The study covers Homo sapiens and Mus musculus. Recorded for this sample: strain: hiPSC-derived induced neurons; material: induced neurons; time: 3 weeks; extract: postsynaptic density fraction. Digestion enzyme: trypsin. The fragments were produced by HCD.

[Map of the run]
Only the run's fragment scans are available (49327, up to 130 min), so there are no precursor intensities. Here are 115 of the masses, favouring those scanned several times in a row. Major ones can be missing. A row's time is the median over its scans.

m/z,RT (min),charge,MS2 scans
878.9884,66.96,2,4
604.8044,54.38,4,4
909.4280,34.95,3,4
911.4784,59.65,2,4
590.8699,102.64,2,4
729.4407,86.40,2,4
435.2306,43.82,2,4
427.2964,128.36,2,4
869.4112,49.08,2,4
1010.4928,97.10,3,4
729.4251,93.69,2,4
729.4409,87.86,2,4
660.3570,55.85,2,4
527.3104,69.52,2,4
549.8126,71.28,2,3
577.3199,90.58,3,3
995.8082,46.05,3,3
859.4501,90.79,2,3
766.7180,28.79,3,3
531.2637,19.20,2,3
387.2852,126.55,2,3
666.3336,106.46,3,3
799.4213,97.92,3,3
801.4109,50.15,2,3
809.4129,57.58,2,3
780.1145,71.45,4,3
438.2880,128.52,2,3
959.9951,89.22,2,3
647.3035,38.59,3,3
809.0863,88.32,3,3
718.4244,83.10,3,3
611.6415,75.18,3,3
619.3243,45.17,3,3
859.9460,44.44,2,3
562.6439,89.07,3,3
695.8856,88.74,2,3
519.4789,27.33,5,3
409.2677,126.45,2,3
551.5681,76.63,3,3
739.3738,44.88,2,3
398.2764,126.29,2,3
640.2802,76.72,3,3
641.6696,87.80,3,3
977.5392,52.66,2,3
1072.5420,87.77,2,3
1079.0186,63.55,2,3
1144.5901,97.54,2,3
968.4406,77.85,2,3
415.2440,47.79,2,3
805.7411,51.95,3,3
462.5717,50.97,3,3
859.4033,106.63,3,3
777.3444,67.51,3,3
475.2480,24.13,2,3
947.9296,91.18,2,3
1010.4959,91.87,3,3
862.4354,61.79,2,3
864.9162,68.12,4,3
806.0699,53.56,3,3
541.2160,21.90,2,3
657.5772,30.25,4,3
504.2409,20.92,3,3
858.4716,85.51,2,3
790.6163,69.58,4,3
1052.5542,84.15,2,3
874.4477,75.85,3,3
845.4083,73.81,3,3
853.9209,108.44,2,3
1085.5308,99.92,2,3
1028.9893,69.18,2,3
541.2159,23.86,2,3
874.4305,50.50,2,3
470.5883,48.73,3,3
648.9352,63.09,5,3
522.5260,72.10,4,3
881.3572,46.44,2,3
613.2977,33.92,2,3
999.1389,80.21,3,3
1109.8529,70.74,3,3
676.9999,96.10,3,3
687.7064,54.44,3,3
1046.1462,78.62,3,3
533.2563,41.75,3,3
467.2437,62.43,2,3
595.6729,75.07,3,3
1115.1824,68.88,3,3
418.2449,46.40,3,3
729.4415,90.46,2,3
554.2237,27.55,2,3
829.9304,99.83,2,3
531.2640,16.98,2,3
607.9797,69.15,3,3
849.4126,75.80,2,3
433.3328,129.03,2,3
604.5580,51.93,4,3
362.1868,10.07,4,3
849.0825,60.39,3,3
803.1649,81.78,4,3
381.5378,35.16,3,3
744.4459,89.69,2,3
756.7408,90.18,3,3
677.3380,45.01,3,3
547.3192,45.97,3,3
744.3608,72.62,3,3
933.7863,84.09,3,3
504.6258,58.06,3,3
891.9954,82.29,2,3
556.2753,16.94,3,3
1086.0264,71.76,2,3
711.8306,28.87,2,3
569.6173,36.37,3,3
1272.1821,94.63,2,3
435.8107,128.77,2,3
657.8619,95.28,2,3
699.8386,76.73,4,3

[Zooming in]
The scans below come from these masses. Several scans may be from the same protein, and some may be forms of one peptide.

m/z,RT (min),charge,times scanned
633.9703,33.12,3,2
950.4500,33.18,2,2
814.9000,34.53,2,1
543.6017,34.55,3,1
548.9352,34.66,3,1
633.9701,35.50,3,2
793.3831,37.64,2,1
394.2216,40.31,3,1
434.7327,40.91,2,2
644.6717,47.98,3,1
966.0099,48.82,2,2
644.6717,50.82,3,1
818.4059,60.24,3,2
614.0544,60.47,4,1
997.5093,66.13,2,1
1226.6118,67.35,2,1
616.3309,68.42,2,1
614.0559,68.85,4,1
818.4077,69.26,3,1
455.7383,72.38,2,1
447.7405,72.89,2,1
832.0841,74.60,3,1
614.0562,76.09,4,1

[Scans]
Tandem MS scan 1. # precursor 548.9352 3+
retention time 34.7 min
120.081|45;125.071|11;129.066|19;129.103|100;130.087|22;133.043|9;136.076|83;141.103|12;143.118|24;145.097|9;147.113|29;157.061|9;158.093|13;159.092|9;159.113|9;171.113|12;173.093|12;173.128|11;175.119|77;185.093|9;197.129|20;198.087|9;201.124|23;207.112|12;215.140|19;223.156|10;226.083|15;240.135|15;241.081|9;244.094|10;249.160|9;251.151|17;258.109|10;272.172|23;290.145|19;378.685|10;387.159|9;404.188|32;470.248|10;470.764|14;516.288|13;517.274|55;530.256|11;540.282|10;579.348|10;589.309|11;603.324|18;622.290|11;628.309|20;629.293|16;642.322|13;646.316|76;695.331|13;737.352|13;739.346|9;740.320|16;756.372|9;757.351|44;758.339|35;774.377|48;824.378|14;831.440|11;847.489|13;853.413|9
Rank 1: [Acetyl]-SNEKQELQELNDR (high)
Protein: Peripherin (PRPH, P41219)
Interpreted peaks: 158.093 (y_1-NH3) | 175.119 (y_1) | 226.083 (b_2-H2O) | 244.094 (b_2) | 290.145 (y_2) | 378.685 (y_6-H2O 2+) | 387.159 (y_3-NH3) | 404.188 (y_3) | 517.274 (y_4) | 628.309 (y_5-H2O) | 629.293 (b_5) | 646.316 (y_5) | 740.320 (b_6-H2O) | 756.372 (y_6-H2O) | 757.351 (y_6-NH3) | 758.339 (b_6) | 774.377 (y_6) | 853.413 (b_7-H2O)

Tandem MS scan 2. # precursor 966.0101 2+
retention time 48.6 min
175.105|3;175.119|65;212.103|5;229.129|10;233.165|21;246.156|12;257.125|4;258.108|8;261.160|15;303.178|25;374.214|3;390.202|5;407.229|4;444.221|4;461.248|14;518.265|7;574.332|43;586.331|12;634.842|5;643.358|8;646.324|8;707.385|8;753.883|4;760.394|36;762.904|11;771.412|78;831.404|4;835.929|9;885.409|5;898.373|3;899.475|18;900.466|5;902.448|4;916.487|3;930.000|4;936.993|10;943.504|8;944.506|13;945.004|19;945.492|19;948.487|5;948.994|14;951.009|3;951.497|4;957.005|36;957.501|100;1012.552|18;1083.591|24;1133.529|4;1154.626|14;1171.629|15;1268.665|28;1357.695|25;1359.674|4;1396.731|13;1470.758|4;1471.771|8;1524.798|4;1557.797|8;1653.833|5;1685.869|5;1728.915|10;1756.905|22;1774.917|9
Rank 1: FLEQQNAALRGELSQAR (very high)
Protein: Peripherin (PRPH, P41219)
Interpreted peaks: 175.119 (y_1) | 229.129 (y_2-NH3) | 233.165 (a_2) | 246.156 (y_2) | 257.125 (internal QQ) | 258.108 (internal EQ) | 261.160 (b_2) | 374.214 (y_3) | 390.202 (b_3) | 444.221 (y_4-NH3) | 461.248 (y_4) | 518.265 (b_4) | 574.332 (y_5) | 586.331 (y_11 2+) | 634.842 (y_12-NH3 2+) | 643.358 (y_12 2+) | 646.324 (b_5) | 707.385 (y_13 2+) | 760.394 (y_7) | 762.904 (y_14-NH3 2+) | 771.412 (y_14 2+) | 831.404 (b_7) | 835.929 (y_15 2+) | 885.409 (b_8-NH3) | 899.475 (y_8-NH3) | 902.448 (b_8) | 916.487 (y_8) | 957.005 (precursor-H2O 2+) | 957.501 (precursor-NH3 2+) | 1012.552 (y_9-NH3) | 1083.591 (y_10-NH3) | 1154.626 (y_11-NH3) | 1171.629 (b_10) | 1268.665 (y_12-NH3) | 1357.695 (b_12) | 1396.731 (y_13-NH3) | 1470.758 (b_13) | 1524.798 (y_14-NH3) | 1557.797 (b_14) | 1653.833 (y_15-NH3) | 1685.869 (b_15) | 1728.915 (a_16) | 1756.905 (b_16)

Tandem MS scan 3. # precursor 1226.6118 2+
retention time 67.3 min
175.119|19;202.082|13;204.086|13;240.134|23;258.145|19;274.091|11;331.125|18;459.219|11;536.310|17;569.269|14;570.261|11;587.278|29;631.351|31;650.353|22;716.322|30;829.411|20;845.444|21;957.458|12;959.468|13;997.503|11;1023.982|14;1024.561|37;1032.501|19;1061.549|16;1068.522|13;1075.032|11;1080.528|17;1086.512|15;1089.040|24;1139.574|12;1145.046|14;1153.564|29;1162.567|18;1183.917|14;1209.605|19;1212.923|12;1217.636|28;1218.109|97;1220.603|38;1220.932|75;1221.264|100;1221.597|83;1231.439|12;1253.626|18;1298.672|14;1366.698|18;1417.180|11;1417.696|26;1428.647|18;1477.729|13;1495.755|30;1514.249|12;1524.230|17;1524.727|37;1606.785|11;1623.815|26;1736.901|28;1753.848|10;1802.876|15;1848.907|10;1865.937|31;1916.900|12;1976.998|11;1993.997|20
Rank 1: SNEKQELQELNDRFANFIEK (very high)
Protein: Peripherin (PRPH, P41219)
Interpreted peaks: 202.082 (b_2) | 258.145 (y_2-H2O) | 331.125 (b_3) | 459.219 (b_4) | 536.310 (y_4) | 569.269 (b_5-H2O) | 570.261 (b_5-NH3) | 587.278 (b_5) | 650.353 (y_5) | 716.322 (b_6) | 829.411 (b_7) | 957.458 (b_8) | 997.503 (y_16 2+) | 1023.982 (b_17-NH3 2+) | 1024.561 (y_8) | 1032.501 (b_17 2+) | 1061.549 (y_17 2+) | 1080.528 (b_18-NH3 2+) | 1086.512 (b_9) | 1089.040 (b_18 2+) | 1139.574 (y_9) | 1145.046 (b_19-NH3 2+) | 1153.564 (b_19 2+) | 1218.109 (precursor-NH3 2+) | 1253.626 (y_10) | 1366.698 (y_11) | 1428.647 (b_12) | 1477.729 (y_12-H2O) | 1495.755 (y_12) | 1606.785 (y_13-NH3) | 1623.815 (y_13) | 1736.901 (y_14) | 1802.876 (b_15) | 1848.907 (y_15-NH3) | 1865.937 (y_15) | 1916.900 (b_16) | 1976.998 (y_16-NH3) | 1993.997 (y_16)

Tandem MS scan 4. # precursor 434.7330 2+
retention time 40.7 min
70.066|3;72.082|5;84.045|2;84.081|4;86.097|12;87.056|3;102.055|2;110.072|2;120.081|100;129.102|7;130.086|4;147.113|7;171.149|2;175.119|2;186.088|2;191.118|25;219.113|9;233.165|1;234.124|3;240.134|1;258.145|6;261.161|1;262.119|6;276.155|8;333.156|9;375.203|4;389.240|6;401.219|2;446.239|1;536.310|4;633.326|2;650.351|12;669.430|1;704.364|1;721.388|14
Relative to scan 3, the neutral mass is about 1583.76 Da lighter. Shared peaks include that scan's y_4 and y_5. Moved by the same mass: scan 3's b_15 to 219.113 (b_2 here).
Rank 1: FANFIEK (very high)
Protein: Peripherin (PRPH, P41219)
Interpreted peaks: 84.045 (immonium E-H2O) | 84.081 (immonium K-NH3) | 86.097 (immonium L/I) | 87.056 (immonium N) | 102.055 (immonium E) | 120.081 (immonium F) | 129.102 (y_1-H2O) | 130.086 (y_1-NH3) | 147.113 (y_1) | 186.088 (internal AN) | 191.118 (a_2) | 219.113 (b_2) | 233.165 (internal FI-CO) | 234.124 (internal NF-CO) | 258.145 (y_2-H2O) | 261.161 (internal FI) | 262.119 (internal NF) | 276.155 (y_2) | 333.156 (b_3) | 375.203 (internal NFI) | 389.240 (y_3) | 446.239 (internal ANFI) | 536.310 (y_4) | 633.326 (y_5-NH3) | 650.351 (y_5) | 704.364 (y_6-NH3) | 721.388 (y_6)

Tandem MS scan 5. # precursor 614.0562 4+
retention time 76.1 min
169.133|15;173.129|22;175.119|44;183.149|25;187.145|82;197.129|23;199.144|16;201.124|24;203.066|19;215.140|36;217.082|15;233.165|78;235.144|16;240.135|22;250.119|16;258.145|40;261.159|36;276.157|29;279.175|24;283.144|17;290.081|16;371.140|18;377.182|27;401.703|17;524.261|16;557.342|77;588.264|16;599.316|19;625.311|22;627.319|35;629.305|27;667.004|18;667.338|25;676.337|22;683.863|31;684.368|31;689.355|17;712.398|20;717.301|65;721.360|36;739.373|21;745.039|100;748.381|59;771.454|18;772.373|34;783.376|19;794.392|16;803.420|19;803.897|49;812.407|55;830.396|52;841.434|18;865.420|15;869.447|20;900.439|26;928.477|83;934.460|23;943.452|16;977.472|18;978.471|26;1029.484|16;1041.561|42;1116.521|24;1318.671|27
Against scan 3, the neutral mass is about 0.99 Da heavier. Shifted by that mass: that scan's b_2 to 203.066, b_5 to 588.264, b_6 to 717.301, b_7 to 830.396.
Rank 1: SN[Deamidated]EKQELQELNDRFANFIEK (high)
Protein: Peripherin (PRPH, P41219)
Interpreted peaks: 203.066 (b_2) | 258.145 (y_2-H2O) | 276.157 (y_2) | 588.264 (b_5) | 627.319 (y_10 2+) | 683.863 (y_11 2+) | 684.368 (y_11 2+ 13C) | 717.301 (b_6) | 739.373 (y_12-H2O 2+) | 748.381 (y_12 2+) | 803.420 (y_13-H2O 2+) | 803.897 (y_13-NH3 2+) | 812.407 (y_13 2+) | 830.396 (b_7)

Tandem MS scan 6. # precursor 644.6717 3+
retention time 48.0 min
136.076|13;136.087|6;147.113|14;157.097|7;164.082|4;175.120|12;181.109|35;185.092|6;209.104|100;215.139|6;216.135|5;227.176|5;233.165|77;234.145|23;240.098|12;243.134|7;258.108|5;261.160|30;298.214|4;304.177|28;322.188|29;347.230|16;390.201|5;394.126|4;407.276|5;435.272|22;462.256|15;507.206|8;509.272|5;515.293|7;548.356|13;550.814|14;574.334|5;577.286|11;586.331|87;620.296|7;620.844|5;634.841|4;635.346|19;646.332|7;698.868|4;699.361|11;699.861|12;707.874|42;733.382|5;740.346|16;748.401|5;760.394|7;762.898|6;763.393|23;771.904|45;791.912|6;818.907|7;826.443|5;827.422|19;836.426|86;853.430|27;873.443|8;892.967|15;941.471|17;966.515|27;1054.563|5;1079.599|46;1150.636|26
Compared with scan 2, this peptide measures about 0.99 Da heavier. Recurring here: scan 2's b_2, b_3, y_1, y_5, y_7 and y_11 2+. Shifted by that mass, divided by the ion's charge: that scan's y_13 2+ to 707.874, y_14 2+ to 771.904, y_15 2+ to 836.426.
Rank 1: FLEQQN[Deamidated]AALRGELSQAR (high) / FLEQQ[Deamidated]NAALRGELSQAR (very low)
Localization is not certain.
Protein: Peripherin (PRPH, P41219)
Interpreted peaks, assuming the first: 175.120 (y_1) | 215.139 (internal LE-CO) | 233.165 (a_2) | 240.098 (internal EQ-H2O) | 243.134 (internal LE) | 258.108 (internal EQ) | 261.160 (b_2) | 390.201 (b_3) | 515.293 (y_9 2+) | 550.814 (y_10 2+) | 574.334 (y_5) | 586.331 (y_11 2+) | 634.841 (y_12-H2O 2+) | 698.868 (y_13-H2O 2+) | 699.361 (y_13-NH3 2+) | 699.861 (y_13-NH3 2+ 13C) | 707.874 (y_13 2+) | 760.394 (y_7) | 762.898 (y_14-H2O 2+) | 763.393 (y_14-NH3 2+) | 771.904 (y_14 2+) | 827.422 (y_15-H2O 2+) | 836.426 (y_15 2+) | 892.967 (y_16 2+)

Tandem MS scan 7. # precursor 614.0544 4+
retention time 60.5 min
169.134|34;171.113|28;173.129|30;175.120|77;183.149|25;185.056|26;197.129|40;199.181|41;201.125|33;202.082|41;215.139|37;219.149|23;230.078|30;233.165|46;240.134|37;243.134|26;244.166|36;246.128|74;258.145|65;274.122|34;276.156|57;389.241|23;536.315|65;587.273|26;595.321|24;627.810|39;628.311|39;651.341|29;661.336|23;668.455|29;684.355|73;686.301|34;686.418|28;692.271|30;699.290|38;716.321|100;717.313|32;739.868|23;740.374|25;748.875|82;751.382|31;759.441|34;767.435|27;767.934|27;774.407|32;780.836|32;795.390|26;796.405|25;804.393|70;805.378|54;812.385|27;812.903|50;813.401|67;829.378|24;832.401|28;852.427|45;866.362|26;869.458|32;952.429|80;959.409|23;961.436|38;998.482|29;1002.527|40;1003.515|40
Relative to scan 3, the neutral mass is about 0.98 Da heavier. Recurring here: scan 3's b_2, b_5, b_6 and y_4. Shifted by that mass: that scan's y_5 to 651.341.
Rank 1: SNEKQELQELNDRFAN[Deamidated]FIEK (high)
Protein: Peripherin (PRPH, P41219)
Interpreted peaks: 185.056 (b_2-NH3) | 202.082 (b_2) | 258.145 (y_2-H2O) | 276.156 (y_2) | 389.241 (y_3) | 536.315 (y_4) | 587.273 (b_5) | 627.810 (y_10 2+) | 628.311 (y_10 2+ 13C) | 651.341 (y_5) | 684.355 (y_11 2+) | 699.290 (b_6-NH3) | 716.321 (b_6) | 739.868 (y_12-H2O 2+) | 740.374 (y_12-H2O 2+ 13C) | 748.875 (y_12 2+) | 751.382 (y_18 3+) | 804.393 (y_13-NH3 2+) | 812.385 (b_7-NH3) | 812.903 (y_13 2+) | 813.401 (y_13 2+ 13C) | 852.427 (y_7-NH3) | 869.458 (y_14 2+)

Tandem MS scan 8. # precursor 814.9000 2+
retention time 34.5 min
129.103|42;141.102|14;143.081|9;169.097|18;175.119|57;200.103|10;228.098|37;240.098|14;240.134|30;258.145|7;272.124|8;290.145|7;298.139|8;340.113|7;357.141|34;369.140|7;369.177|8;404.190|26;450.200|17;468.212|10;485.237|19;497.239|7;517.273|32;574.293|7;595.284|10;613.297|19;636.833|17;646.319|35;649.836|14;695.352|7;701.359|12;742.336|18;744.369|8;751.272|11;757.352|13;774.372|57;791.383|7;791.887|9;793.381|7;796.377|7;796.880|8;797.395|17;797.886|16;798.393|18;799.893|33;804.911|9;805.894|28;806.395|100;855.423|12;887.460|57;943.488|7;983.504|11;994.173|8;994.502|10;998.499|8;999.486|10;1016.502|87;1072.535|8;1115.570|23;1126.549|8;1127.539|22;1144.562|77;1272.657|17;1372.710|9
Relative to scan 1, the neutral mass is about 16.00 Da lighter. The peaks in common include that scan's y_1, y_2, y_3, y_4, y_5 and y_6. Shifted by that mass: that scan's b_2 to 228.098, b_5 to 613.297, b_6 to 742.336.
Rank 1: [Delta:H(2)C(2)]-SNEKQELQELNDR (high)
Protein: Peripherin (PRPH, P41219)
Interpreted peaks: 175.119 (y_1) | 200.103 (a_2) | 228.098 (b_2) | 240.134 (internal EK-H2O) | 258.145 (internal EK) | 290.145 (y_2) | 340.113 (b_3-NH3) | 357.141 (b_3) | 404.190 (y_3) | 468.212 (b_4-NH3) | 485.237 (b_4) | 517.273 (y_4) | 595.284 (b_5-H2O) | 613.297 (b_5) | 636.833 (y_10 2+) | 646.319 (y_5) | 701.359 (y_11 2+) | 742.336 (b_6) | 757.352 (y_6-NH3) | 774.372 (y_6) | 805.894 (precursor-H2O 2+) | 806.395 (precursor-NH3 2+) | 855.423 (b_7) | 887.460 (y_7) | 998.499 (y_8-H2O) | 999.486 (y_8-NH3) | 1016.502 (y_8) | 1126.549 (y_9-H2O) | 1127.539 (y_9-NH3) | 1144.562 (y_9) | 1272.657 (y_10)

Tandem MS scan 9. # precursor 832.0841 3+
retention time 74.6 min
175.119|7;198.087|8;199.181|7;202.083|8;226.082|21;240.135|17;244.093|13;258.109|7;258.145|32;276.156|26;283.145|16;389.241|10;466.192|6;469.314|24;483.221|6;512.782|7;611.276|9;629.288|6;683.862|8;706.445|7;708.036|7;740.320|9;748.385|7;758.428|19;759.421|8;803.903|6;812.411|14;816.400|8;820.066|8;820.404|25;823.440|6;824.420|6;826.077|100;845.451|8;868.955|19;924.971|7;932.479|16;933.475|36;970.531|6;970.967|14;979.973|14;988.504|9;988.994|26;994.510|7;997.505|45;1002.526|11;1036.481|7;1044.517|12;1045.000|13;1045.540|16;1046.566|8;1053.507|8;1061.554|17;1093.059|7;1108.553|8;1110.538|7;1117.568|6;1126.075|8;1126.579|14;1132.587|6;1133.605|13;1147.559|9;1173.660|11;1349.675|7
Relative to scan 3, the neutral mass is about 42.02 Da heavier. Recurring here: scan 3's y_16 2+ and y_17 2+. Moved by the same mass, divided by the ion's charge: scan 3's b_5 to 629.288, b_17 2+ to 1053.507.
Rank 1: [Acetyl]-SNEKQELQELNDRFANFIEK (high)
Protein: Peripherin (PRPH, P41219)
Interpreted peaks: 226.082 (b_2-H2O) | 244.093 (b_2) | 258.109 (internal QE) | 258.145 (y_2-H2O) | 276.156 (y_2) | 389.241 (y_3) | 483.221 (b_4-H2O) | 512.782 (y_8 2+) | 611.276 (b_5-H2O) | 629.288 (b_5) | 683.862 (y_11 2+) | 708.036 (y_17 3+) | 740.320 (b_6-H2O) | 748.385 (y_12 2+) | 803.903 (y_13-NH3 2+) | 812.411 (y_13 2+) | 826.077 (precursor-H2O 3+) | 868.955 (y_14 2+) | 924.971 (y_15-NH3 2+) | 933.475 (y_15 2+) | 970.967 (b_16-H2O 2+) | 979.973 (b_16 2+) | 988.504 (y_16-H2O 2+) | 988.994 (y_16-NH3 2+) | 997.505 (y_16 2+) | 1053.507 (b_17 2+) | 1061.554 (y_17 2+) | 1117.568 (y_18-NH3 2+) | 1126.075 (y_18 2+) | 1126.579 (y_18 2+ 13C)

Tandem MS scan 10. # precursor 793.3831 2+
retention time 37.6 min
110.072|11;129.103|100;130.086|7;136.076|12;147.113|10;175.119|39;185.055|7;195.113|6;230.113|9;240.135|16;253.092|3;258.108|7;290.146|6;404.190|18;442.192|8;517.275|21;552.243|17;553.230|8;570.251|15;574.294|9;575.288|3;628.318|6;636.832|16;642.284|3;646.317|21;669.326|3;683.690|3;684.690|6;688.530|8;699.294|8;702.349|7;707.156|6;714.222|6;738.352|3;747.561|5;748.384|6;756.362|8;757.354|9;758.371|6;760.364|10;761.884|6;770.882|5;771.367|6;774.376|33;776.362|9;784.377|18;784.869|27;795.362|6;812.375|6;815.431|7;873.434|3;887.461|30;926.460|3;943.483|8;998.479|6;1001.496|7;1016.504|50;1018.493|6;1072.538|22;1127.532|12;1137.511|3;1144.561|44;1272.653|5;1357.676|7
Relative to scan 8, this peptide measures about 43.03 Da lighter. The peaks in common include that scan's y_4, y_5, y_6, y_7, y_8, y_9, y_10 and y_10 2+. Shifted by that mass: scan 8's b_4 to 442.192, b_5 to 570.251, b_6 to 699.294, b_7 to 812.375.
Rank 1: SN[Ammonia-loss]EKQELQELNDR (moderate)
Protein: Peripherin (PRPH, P41219), if the peptide is right
Interpreted peaks: 175.119 (y_1) | 185.055 (b_2) | 230.113 (internal QE-CO) | 258.108 (internal QE) | 290.146 (y_2) | 404.190 (y_3) | 442.192 (b_4) | 517.275 (y_4) | 552.243 (b_5-H2O) | 553.230 (b_5-NH3) | 570.251 (b_5) | 628.318 (y_10-NH3 2+) | 636.832 (y_10 2+) | 646.317 (y_5) | 699.294 (b_6) | 756.362 (y_6-H2O) | 757.354 (y_6-NH3) | 774.376 (y_6) | 784.377 (precursor-H2O 2+) | 784.869 (precursor-NH3 2+) | 812.375 (b_7) | 887.461 (y_7) | 1016.504 (y_8) | 1127.532 (y_9-NH3) | 1144.561 (y_9) | 1272.653 (y_10)

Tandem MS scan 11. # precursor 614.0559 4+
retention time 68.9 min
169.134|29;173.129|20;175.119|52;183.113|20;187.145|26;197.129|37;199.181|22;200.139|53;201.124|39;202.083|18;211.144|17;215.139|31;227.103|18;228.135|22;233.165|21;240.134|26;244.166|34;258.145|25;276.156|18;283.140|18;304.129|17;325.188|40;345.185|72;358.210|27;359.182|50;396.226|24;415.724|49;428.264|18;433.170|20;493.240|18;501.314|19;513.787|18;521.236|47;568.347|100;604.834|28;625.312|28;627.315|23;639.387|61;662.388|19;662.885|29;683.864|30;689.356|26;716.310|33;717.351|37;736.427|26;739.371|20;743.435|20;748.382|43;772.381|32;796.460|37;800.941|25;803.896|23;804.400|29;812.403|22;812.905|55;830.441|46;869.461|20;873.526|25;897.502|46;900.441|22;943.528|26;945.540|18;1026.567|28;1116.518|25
Same precursor as scan 5, but 7 min earlier. A modification may sit on another residue here, which would move the fragments between the two sites. The peaks in common include that scan's y_2, y_10 2+, y_11 2+ and y_12 2+.
Rank 1: SNEKQELQ[Deamidated]ELNDRFANFIEK (moderate) / SNEKQELQELNDRFANFIEK with an M+1 precursor (very low)
Either deamidation, or the instrument picked a heavier isotope.
Protein: Peripherin (PRPH, P41219)
Interpreted peaks, assuming the first: 202.083 (b_2) | 258.145 (y_2-H2O) | 276.156 (y_2) | 627.315 (y_10 2+) | 683.864 (y_11 2+) | 716.310 (b_6) | 739.371 (y_12-H2O 2+) | 748.382 (y_12 2+) | 803.896 (y_13-H2O 2+) | 804.400 (y_13-NH3 2+) | 812.905 (y_13 2+) | 869.461 (y_14 2+)

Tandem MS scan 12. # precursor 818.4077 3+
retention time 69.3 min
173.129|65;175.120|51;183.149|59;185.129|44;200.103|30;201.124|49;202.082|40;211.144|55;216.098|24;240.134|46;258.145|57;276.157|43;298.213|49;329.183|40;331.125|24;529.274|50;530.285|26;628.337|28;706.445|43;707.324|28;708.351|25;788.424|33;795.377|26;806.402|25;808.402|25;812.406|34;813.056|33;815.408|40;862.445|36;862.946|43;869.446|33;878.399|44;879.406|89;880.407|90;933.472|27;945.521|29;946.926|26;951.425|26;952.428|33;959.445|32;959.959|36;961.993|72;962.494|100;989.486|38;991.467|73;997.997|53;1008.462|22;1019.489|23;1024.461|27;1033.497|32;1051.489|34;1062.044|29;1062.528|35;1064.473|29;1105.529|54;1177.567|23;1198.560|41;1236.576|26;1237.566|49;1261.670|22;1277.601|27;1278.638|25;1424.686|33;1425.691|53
Against scan 3, this peptide measures about 0.99 Da heavier. Recurring here: that scan's b_2 and b_3. Moved by the same mass, divided by the ion's charge: scan 3's y_16 2+ to 997.997, y_17 2+ to 1062.044.
Rank 1: SNEKQ[Deamidated]ELQELNDRFANFIEK (low) / SNEKQELQ[Deamidated]ELNDRFANFIEK (very low) / SNEKQELQELN[Deamidated]DRFANFIEK (very low) / SNEKQELQELNDRFAN[Deamidated]FIEK (very low)
Localization is not certain.
Protein: Peripherin (PRPH, P41219)
Interpreted peaks, assuming the first: 202.082 (b_2) | 258.145 (y_2-H2O) | 276.157 (y_2) | 331.125 (b_3) | 812.406 (y_13 2+) | 933.472 (y_15 2+) | 959.445 (b_16 2+) | 989.486 (y_16-NH3 2+) | 997.997 (y_16 2+) | 1024.461 (b_17-NH3 2+) | 1062.044 (y_17 2+)

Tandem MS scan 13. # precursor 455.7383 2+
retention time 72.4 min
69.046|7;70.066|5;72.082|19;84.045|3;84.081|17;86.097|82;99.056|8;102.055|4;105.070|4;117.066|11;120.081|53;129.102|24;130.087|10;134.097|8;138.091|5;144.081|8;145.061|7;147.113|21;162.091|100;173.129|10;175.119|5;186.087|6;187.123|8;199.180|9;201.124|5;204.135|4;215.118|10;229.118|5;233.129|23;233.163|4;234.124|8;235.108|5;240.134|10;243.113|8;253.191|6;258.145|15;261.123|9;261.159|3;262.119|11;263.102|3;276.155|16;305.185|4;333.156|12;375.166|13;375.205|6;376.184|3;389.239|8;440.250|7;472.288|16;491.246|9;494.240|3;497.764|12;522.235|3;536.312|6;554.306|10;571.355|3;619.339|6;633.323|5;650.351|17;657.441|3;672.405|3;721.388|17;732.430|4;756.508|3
Against scan 4, the neutral mass is about 42.01 Da heavier. Shared peaks include that scan's y_1, y_2, y_3, y_4, y_5 and y_6. Shifted by that mass: that scan's b_2 to 261.123, b_3 to 375.166.
Rank 1: [Acetyl]-FANFIEK (high)
Protein: Peripherin (PRPH, P41219)
Interpreted peaks: 84.045 (immonium E-H2O) | 84.081 (immonium K-NH3) | 86.097 (immonium L/I) | 102.055 (immonium E) | 120.081 (immonium F) | 129.102 (y_1-H2O) | 130.087 (y_1-NH3) | 147.113 (y_1) | 162.091 (a_1) | 186.087 (internal AN) | 233.129 (a_2) | 233.163 (internal FI-CO) | 234.124 (internal NF-CO) | 243.113 (b_2-H2O) | 258.145 (y_2-H2O) | 261.123 (b_2) | 261.159 (internal FI) | 262.119 (internal NF) | 276.155 (y_2) | 333.156 (internal ANF) | 375.166 (b_3) | 375.205 (internal NFI) | 389.239 (y_3) | 494.240 (a_4) | 522.235 (b_4) | 536.312 (y_4) | 633.323 (y_5-NH3) | 650.351 (y_5) | 721.388 (y_6)

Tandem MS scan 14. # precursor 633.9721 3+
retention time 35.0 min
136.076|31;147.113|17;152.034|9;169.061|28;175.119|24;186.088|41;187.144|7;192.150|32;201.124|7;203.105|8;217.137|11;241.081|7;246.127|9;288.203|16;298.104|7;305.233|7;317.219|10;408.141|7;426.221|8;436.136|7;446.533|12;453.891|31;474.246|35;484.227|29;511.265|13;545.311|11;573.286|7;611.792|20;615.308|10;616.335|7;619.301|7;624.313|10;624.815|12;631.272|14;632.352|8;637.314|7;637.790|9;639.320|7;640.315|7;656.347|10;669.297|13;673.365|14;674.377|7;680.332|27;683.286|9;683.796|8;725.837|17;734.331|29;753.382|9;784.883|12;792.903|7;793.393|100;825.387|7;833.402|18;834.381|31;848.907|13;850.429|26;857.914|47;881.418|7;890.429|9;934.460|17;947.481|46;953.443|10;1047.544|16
Rank 1: GQEPARADQ[Deamidated]LC[Carbamidomethyl]QQELR (low) / GQEPARADQLC[Carbamidomethyl]Q[Deamidated]QELR (low)
Localization is not certain.
Protein: Peripherin (PRPH, P41219), if the peptide is right
Interpreted peaks, assuming the first: 169.061 (b_2-NH3) | 175.119 (y_1) | 186.088 (b_2) | 288.203 (y_2) | 298.104 (b_3-NH3) | 511.265 (internal PARAD) | 545.311 (y_4) | 639.320 (b_6) | 669.297 (b_12-H2O 2+) | 673.365 (y_5) | 784.883 (y_13-NH3 2+) | 793.393 (y_13 2+) | 825.387 (b_8) | 833.402 (y_6) | 848.907 (y_14-H2O 2+) | 857.914 (y_14 2+)

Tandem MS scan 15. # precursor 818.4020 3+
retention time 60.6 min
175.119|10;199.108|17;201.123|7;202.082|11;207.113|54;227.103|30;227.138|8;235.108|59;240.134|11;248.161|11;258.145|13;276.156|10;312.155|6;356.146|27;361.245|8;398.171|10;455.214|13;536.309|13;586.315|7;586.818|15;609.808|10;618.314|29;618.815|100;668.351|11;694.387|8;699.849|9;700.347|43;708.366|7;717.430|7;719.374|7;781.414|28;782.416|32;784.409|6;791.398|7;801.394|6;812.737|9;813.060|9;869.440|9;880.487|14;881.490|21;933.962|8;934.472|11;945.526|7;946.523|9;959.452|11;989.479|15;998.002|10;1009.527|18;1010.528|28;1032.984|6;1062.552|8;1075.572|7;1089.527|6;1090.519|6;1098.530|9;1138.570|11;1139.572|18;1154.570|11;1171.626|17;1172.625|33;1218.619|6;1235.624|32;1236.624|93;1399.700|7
The same neutral mass as scan 7, at another charge and at about the same time. A modification may sit on another residue here, which would move the fragments between the two sites. The peaks in common include that scan's b_2, y_2, y_4 and y_14 2+.
Rank 1: SNEKQELQELN[Deamidated]DRFANFIEK (low) / SNEKQELQ[Deamidated]ELNDRFANFIEK (very low) / SNEKQELQELNDRFAN[Deamidated]FIEK (very low)
Localization is not certain.
Protein: Peripherin (PRPH, P41219)
Interpreted peaks, assuming the first: 202.082 (b_2) | 258.145 (y_2-H2O) | 276.156 (y_2) | 536.309 (y_4) | 708.366 (y_17 3+) | 812.737 (precursor-NH3 3+) | 869.440 (y_14 2+) | 933.962 (y_15 2+) | 934.472 (y_15 2+ 13C) | 959.452 (b_16 2+) | 989.479 (y_16-NH3 2+) | 998.002 (y_16 2+) | 1032.984 (b_17 2+) | 1089.527 (b_18 2+) | 1139.572 (y_9)

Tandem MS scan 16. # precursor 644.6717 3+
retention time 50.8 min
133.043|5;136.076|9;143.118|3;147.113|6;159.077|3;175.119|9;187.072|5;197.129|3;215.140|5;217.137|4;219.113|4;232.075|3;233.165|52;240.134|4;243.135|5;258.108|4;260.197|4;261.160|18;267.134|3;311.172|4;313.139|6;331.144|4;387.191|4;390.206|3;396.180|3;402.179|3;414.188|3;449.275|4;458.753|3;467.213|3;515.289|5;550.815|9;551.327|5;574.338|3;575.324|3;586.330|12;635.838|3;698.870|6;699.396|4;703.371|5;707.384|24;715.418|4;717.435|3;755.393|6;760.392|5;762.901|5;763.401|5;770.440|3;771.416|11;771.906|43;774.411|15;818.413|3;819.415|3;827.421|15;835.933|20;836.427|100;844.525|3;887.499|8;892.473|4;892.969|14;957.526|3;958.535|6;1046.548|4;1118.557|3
Same precursor as scan 6, but 3 min later. A modification may sit on another residue here, which would move the fragments between the two sites. The peaks in common include that scan's y_5, y_7, y_9 2+, y_10 2+, y_11 2+, y_14 2+, y_15 2+ and y_16 2+.
Rank 1: FLEQ[Deamidated]QNAALRGELSQAR (high) / FLEQQN[Deamidated]AALRGELSQAR (very low)
Localization is not certain.
Protein: Peripherin (PRPH, P41219)
Interpreted peaks, assuming the first: 159.077 (internal GE-CO) | 175.119 (y_1) | 187.072 (internal GE) | 215.140 (internal LE-CO) | 233.165 (a_2) | 243.135 (internal LE) | 258.108 (internal Q[Deamidated]Q) | 261.160 (b_2) | 387.191 (internal GELS) | 390.206 (b_3) | 458.753 (y_8 2+) | 515.289 (y_9 2+) | 550.815 (y_10 2+) | 574.338 (y_5) | 586.330 (y_11 2+) | 698.870 (y_13-NH3 2+) | 703.371 (y_6) | 707.384 (y_13 2+) | 760.392 (y_7) | 762.901 (y_14-H2O 2+) | 763.401 (y_14-NH3 2+) | 771.906 (y_14 2+) | 827.421 (y_15-H2O 2+) | 836.427 (y_15 2+) | 892.969 (y_16 2+)

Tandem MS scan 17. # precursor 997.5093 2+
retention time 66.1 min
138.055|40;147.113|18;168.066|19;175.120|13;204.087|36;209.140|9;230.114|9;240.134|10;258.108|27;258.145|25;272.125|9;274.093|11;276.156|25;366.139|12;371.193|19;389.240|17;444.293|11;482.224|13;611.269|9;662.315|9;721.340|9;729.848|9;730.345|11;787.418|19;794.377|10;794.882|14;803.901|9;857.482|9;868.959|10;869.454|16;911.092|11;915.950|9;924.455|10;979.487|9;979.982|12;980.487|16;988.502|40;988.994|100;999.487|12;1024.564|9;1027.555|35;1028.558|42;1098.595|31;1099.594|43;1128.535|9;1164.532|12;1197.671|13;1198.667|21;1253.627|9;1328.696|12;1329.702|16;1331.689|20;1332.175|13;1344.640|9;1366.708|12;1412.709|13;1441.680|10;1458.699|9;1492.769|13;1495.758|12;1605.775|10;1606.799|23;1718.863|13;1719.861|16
Against scan 3, the neutral mass is about 458.20 Da lighter. Shared peaks include that scan's y_8, y_10, y_11 and y_12. Shifted by that mass, divided by the ion's charge: scan 3's b_16 to 1458.699 (b_12 here), b_19 2+ to 924.455 (b_15 2+ here).
Rank 1: QELQELNDRFANFIEK (very high)
Protein: Peripherin (PRPH, P41219)
Interpreted peaks: 147.113 (y_1) | 230.114 (a_2) | 258.108 (b_2) | 258.145 (y_2-H2O) | 276.156 (y_2) | 371.193 (b_3) | 389.240 (y_3) | 482.224 (b_4-NH3) | 611.269 (b_5-NH3) | 721.340 (b_12-NH3 2+) | 729.848 (b_12 2+) | 730.345 (b_12 2+ 13C) | 794.377 (b_13-H2O 2+) | 794.882 (b_13-NH3 2+) | 803.901 (y_13-NH3 2+) | 868.959 (y_14 2+) | 869.454 (y_14 2+ 13C) | 915.950 (b_15-NH3 2+) | 924.455 (b_15 2+) | 988.502 (precursor-H2O 2+) | 988.994 (precursor-NH3 2+) | 1024.564 (y_8) | 1253.627 (y_10) | 1344.640 (b_11) | 1366.708 (y_11) | 1441.680 (b_12-NH3) | 1458.699 (b_12) | 1495.758 (y_12) | 1605.775 (b_13) | 1606.799 (y_13-NH3) | 1718.863 (b_14) | 1719.861 (y_14-NH3)

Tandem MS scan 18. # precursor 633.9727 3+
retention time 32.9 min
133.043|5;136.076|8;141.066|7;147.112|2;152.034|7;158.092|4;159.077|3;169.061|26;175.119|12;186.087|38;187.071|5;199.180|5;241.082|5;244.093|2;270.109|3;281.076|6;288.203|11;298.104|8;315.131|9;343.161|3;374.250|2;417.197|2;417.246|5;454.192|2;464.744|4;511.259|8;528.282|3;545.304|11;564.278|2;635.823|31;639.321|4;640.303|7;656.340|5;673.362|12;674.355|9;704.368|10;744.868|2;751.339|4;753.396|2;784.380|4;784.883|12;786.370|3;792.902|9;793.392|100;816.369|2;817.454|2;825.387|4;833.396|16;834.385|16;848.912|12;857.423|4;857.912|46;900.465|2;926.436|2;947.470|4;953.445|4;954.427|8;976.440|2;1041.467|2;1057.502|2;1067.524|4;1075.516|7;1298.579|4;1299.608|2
Rank 1: GQEPARADQ[Deamidated]LC[Carbamidomethyl]QQELR (high)
Protein: Peripherin (PRPH, P41219)
Interpreted peaks: 133.043 (immonium C(cam)) | 158.092 (a_2) | 159.077 (internal AD-CO) | 169.061 (b_2-NH3) | 175.119 (y_1) | 186.087 (b_2) | 187.071 (internal AD) | 288.203 (y_2) | 298.104 (b_3-NH3) | 315.131 (b_3) | 417.197 (y_6 2+) | 417.246 (y_3) | 511.259 (internal PARAD) | 528.282 (y_4-NH3) | 545.304 (y_4) | 639.321 (b_6) | 640.303 (internal PARADQ[Deamidated]) | 656.340 (y_5-NH3) | 673.362 (y_5) | 744.868 (y_12 2+) | 784.380 (y_13-H2O 2+) | 784.883 (y_13-NH3 2+) | 793.392 (y_13 2+) | 816.369 (y_6-NH3) | 825.387 (b_8) | 833.396 (y_6) | 848.912 (y_14-H2O 2+) | 857.912 (y_14 2+) | 926.436 (a_9) | 954.427 (b_9) | 1057.502 (y_8-H2O) | 1075.516 (y_8)

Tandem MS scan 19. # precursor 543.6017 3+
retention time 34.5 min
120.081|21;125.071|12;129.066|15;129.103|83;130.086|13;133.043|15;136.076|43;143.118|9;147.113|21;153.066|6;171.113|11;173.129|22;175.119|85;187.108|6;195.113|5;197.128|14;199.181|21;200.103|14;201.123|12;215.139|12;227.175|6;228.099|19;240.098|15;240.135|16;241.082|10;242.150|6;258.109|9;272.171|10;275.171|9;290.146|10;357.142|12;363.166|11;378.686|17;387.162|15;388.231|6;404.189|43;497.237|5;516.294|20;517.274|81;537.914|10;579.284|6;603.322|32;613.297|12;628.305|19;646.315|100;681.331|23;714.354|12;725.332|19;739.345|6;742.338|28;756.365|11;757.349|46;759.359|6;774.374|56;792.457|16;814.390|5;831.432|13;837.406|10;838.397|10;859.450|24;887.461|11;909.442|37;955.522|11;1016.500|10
The same neutral mass as scan 8, at another charge and at about the same time. Recurring here: that scan's y_1, y_2, y_3, y_4, y_5, y_6, y_7 and y_8.
Rank 1: [Delta:H(2)C(2)]-SNEKQELQELNDR (high)
Protein: Peripherin (PRPH, P41219)
Interpreted peaks: 175.119 (y_1) | 200.103 (a_2) | 228.099 (b_2) | 240.098 (internal QE-H2O) | 242.150 (internal LQ) | 258.109 (internal QE) | 290.146 (y_2) | 357.142 (b_3) | 378.686 (y_6-H2O 2+) | 387.162 (y_3-NH3) | 404.189 (y_3) | 517.274 (y_4) | 613.297 (b_5) | 628.305 (y_5-H2O) | 646.315 (y_5) | 742.338 (b_6) | 756.365 (y_6-H2O) | 757.349 (y_6-NH3) | 774.374 (y_6) | 837.406 (b_7-H2O) | 838.397 (b_7-NH3) | 887.461 (y_7) | 1016.500 (y_8)

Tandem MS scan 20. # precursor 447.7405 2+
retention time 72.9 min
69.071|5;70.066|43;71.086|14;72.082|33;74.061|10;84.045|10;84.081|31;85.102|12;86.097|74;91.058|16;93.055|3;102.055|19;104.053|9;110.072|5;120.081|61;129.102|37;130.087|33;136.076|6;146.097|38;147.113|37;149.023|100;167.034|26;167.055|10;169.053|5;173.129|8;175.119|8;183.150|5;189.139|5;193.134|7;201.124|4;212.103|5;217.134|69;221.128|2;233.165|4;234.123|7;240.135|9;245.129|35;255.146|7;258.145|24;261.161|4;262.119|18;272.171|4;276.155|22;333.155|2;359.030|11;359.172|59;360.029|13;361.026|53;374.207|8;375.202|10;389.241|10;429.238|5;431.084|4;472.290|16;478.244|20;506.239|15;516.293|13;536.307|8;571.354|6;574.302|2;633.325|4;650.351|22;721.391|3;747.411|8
Against scan 4, this peptide measures about 26.01 Da heavier. The peaks in common include that scan's y_1, y_2, y_3, y_4, y_5 and y_6. Moved by the same mass: scan 4's b_2 to 245.129, b_3 to 359.172.
Rank 1: [Delta:H(2)C(2)]-FANFIEK (high)
Protein: Peripherin (PRPH, P41219)
Interpreted peaks: 84.045 (immonium E-H2O) | 84.081 (immonium K-NH3) | 86.097 (immonium L/I) | 102.055 (immonium E) | 120.081 (immonium F) | 129.102 (y_1-H2O) | 130.087 (y_1-NH3) | 146.097 (a_1) | 147.113 (y_1) | 217.134 (a_2) | 233.165 (internal FI-CO) | 234.123 (internal NF-CO) | 245.129 (b_2) | 258.145 (y_2-H2O) | 261.161 (internal FI) | 262.119 (internal NF) | 276.155 (y_2) | 333.155 (internal ANF) | 359.172 (b_3) | 375.202 (internal NFI) | 389.241 (y_3) | 478.244 (a_4) | 506.239 (b_4) | 536.307 (y_4) | 633.325 (y_5-NH3) | 650.351 (y_5) | 721.391 (y_6)

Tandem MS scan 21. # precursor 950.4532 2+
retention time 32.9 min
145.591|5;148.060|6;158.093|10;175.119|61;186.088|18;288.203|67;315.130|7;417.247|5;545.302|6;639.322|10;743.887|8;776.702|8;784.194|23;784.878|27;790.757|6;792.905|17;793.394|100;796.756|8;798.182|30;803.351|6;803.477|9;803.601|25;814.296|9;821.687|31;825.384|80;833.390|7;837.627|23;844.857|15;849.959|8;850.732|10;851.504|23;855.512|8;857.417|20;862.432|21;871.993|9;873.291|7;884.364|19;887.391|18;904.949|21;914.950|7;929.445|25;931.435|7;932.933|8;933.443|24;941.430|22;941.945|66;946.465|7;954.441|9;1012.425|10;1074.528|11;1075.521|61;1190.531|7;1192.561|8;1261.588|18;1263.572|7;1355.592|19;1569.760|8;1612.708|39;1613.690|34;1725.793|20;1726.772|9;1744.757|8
Same neutral mass as scan 18, at another charge and at about the same time. Shared peaks include scan 18's b_9, y_1, y_2, y_3, y_4, y_6, y_8 and y_13 2+.
Rank 1: GQEPARADQ[Deamidated]LC[Carbamidomethyl]QQELR (very high)
Protein: Peripherin (PRPH, P41219)
Interpreted peaks: 158.093 (a_2) | 175.119 (y_1) | 186.088 (b_2) | 288.203 (y_2) | 315.130 (b_3) | 417.247 (y_3) | 545.302 (y_4) | 639.322 (b_6) | 784.878 (y_13-NH3 2+) | 793.394 (y_13 2+) | 825.384 (b_8) | 833.390 (y_6) | 929.445 (y_7-NH3) | 941.945 (precursor-NH3 2+) | 946.465 (y_7) | 954.441 (b_9) | 1075.521 (y_8) | 1261.588 (y_10) | 1355.592 (b_12) | 1612.708 (b_14) | 1725.793 (b_15)

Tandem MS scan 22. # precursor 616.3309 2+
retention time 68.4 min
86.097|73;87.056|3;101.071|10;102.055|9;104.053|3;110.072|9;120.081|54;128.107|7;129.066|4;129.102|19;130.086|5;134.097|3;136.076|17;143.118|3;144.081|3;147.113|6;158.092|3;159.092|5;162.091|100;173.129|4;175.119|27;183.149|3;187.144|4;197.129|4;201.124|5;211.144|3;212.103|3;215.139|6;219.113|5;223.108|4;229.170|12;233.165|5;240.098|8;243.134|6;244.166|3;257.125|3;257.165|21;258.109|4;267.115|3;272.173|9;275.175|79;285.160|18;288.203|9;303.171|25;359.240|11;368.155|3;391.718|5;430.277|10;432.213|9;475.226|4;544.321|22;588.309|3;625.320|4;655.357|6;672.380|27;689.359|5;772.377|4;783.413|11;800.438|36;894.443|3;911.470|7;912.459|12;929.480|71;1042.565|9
Rank 1: [Acetyl]-FLEQQNAALR (moderate)
Protein: Peripherin (PRPH, P41219), if the peptide is right
Interpreted peaks: 86.097 (immonium L/I) | 87.056 (immonium N) | 101.071 (immonium Q) | 102.055 (immonium E) | 120.081 (immonium F) | 158.092 (y_1-NH3) | 162.091 (a_1) | 175.119 (y_1) | 215.139 (internal LE-CO) | 240.098 (internal EQ-H2O) | 243.134 (internal LE) | 257.125 (internal QQ) | 258.109 (internal EQ) | 275.175 (a_2) | 285.160 (b_2-H2O) | 288.203 (y_2) | 303.171 (b_2) | 359.240 (y_3) | 430.277 (y_4) | 432.213 (b_3) | 544.321 (y_5) | 655.357 (y_6-NH3) | 672.380 (y_6) | 783.413 (y_7-NH3) | 800.438 (y_7) | 911.470 (y_8-H2O) | 912.459 (y_8-NH3) | 929.480 (y_8) | 1042.565 (y_9)

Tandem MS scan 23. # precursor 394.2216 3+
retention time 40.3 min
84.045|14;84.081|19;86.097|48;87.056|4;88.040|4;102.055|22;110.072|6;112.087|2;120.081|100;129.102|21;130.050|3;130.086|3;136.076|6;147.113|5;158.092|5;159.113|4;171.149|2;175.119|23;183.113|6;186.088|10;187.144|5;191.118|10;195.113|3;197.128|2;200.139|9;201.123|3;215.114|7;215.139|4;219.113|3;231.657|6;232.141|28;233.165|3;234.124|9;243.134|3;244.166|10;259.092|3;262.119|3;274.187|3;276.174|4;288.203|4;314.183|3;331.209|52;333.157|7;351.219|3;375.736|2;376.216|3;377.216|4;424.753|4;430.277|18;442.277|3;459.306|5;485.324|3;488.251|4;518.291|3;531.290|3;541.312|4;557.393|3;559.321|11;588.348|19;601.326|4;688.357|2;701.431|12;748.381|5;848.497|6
Rank 1: none found

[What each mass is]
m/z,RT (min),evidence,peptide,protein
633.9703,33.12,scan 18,GQEPARADQ[Deamidated]LC[Carbamidomethyl]QQELR,PRPH
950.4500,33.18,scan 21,GQEPARADQ[Deamidated]LC[Carbamidomethyl]QQELR,PRPH
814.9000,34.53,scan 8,[Delta:H(2)C(2)]-SNEKQELQELNDR,PRPH
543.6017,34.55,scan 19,[Delta:H(2)C(2)]-SNEKQELQELNDR,PRPH
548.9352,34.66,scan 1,[Acetyl]-SNEKQELQELNDR,PRPH
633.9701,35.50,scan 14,GQEPARADQ[Deamidated]LC[Carbamidomethyl]QQELR (only a guess),"PRPH, if the peptide is right"
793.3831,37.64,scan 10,SN[Ammonia-loss]EKQELQELNDR (uncertain),"PRPH, if the peptide is right"
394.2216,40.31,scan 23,unknown,-
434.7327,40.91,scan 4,FANFIEK,PRPH
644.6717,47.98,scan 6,FLEQQN[Deamidated]AALRGELSQAR (site uncertain),PRPH
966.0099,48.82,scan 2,FLEQQNAALRGELSQAR,PRPH
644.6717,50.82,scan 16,FLEQ[Deamidated]QNAALRGELSQAR (site uncertain),PRPH
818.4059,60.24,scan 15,SNEKQELQELN[Deamidated]DRFANFIEK (site uncertain),PRPH
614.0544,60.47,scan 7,SNEKQELQELNDRFAN[Deamidated]FIEK,PRPH
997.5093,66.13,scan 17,QELQELNDRFANFIEK,PRPH
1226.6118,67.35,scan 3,SNEKQELQELNDRFANFIEK,PRPH
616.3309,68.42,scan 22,[Acetyl]-FLEQQNAALR (uncertain),"PRPH, if the peptide is right"
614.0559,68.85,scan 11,SNEKQELQ[Deamidated]ELNDRFANFIEK (uncertain),PRPH
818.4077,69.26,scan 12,SNEKQ[Deamidated]ELQELNDRFANFIEK (site uncertain),PRPH
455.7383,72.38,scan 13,[Acetyl]-FANFIEK,PRPH
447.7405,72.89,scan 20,[Delta:H(2)C(2)]-FANFIEK,PRPH
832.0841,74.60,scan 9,[Acetyl]-SNEKQELQELNDRFANFIEK,PRPH
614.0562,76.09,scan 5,SN[Deamidated]EKQELQELNDRFANFIEK,PRPH

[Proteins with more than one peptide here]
- Scans 1, 2, 3, 4, 5, 6, 7, 8, 9, 11, 12, 13, 15, 16, 17, 18, 19, 20 and 21: 6 peptides of Peripherin (PRPH, P41219). These scans cover residues 95-114 and 117-149 of its 470 residues. Scans 10, 14 and 22 may belong here too.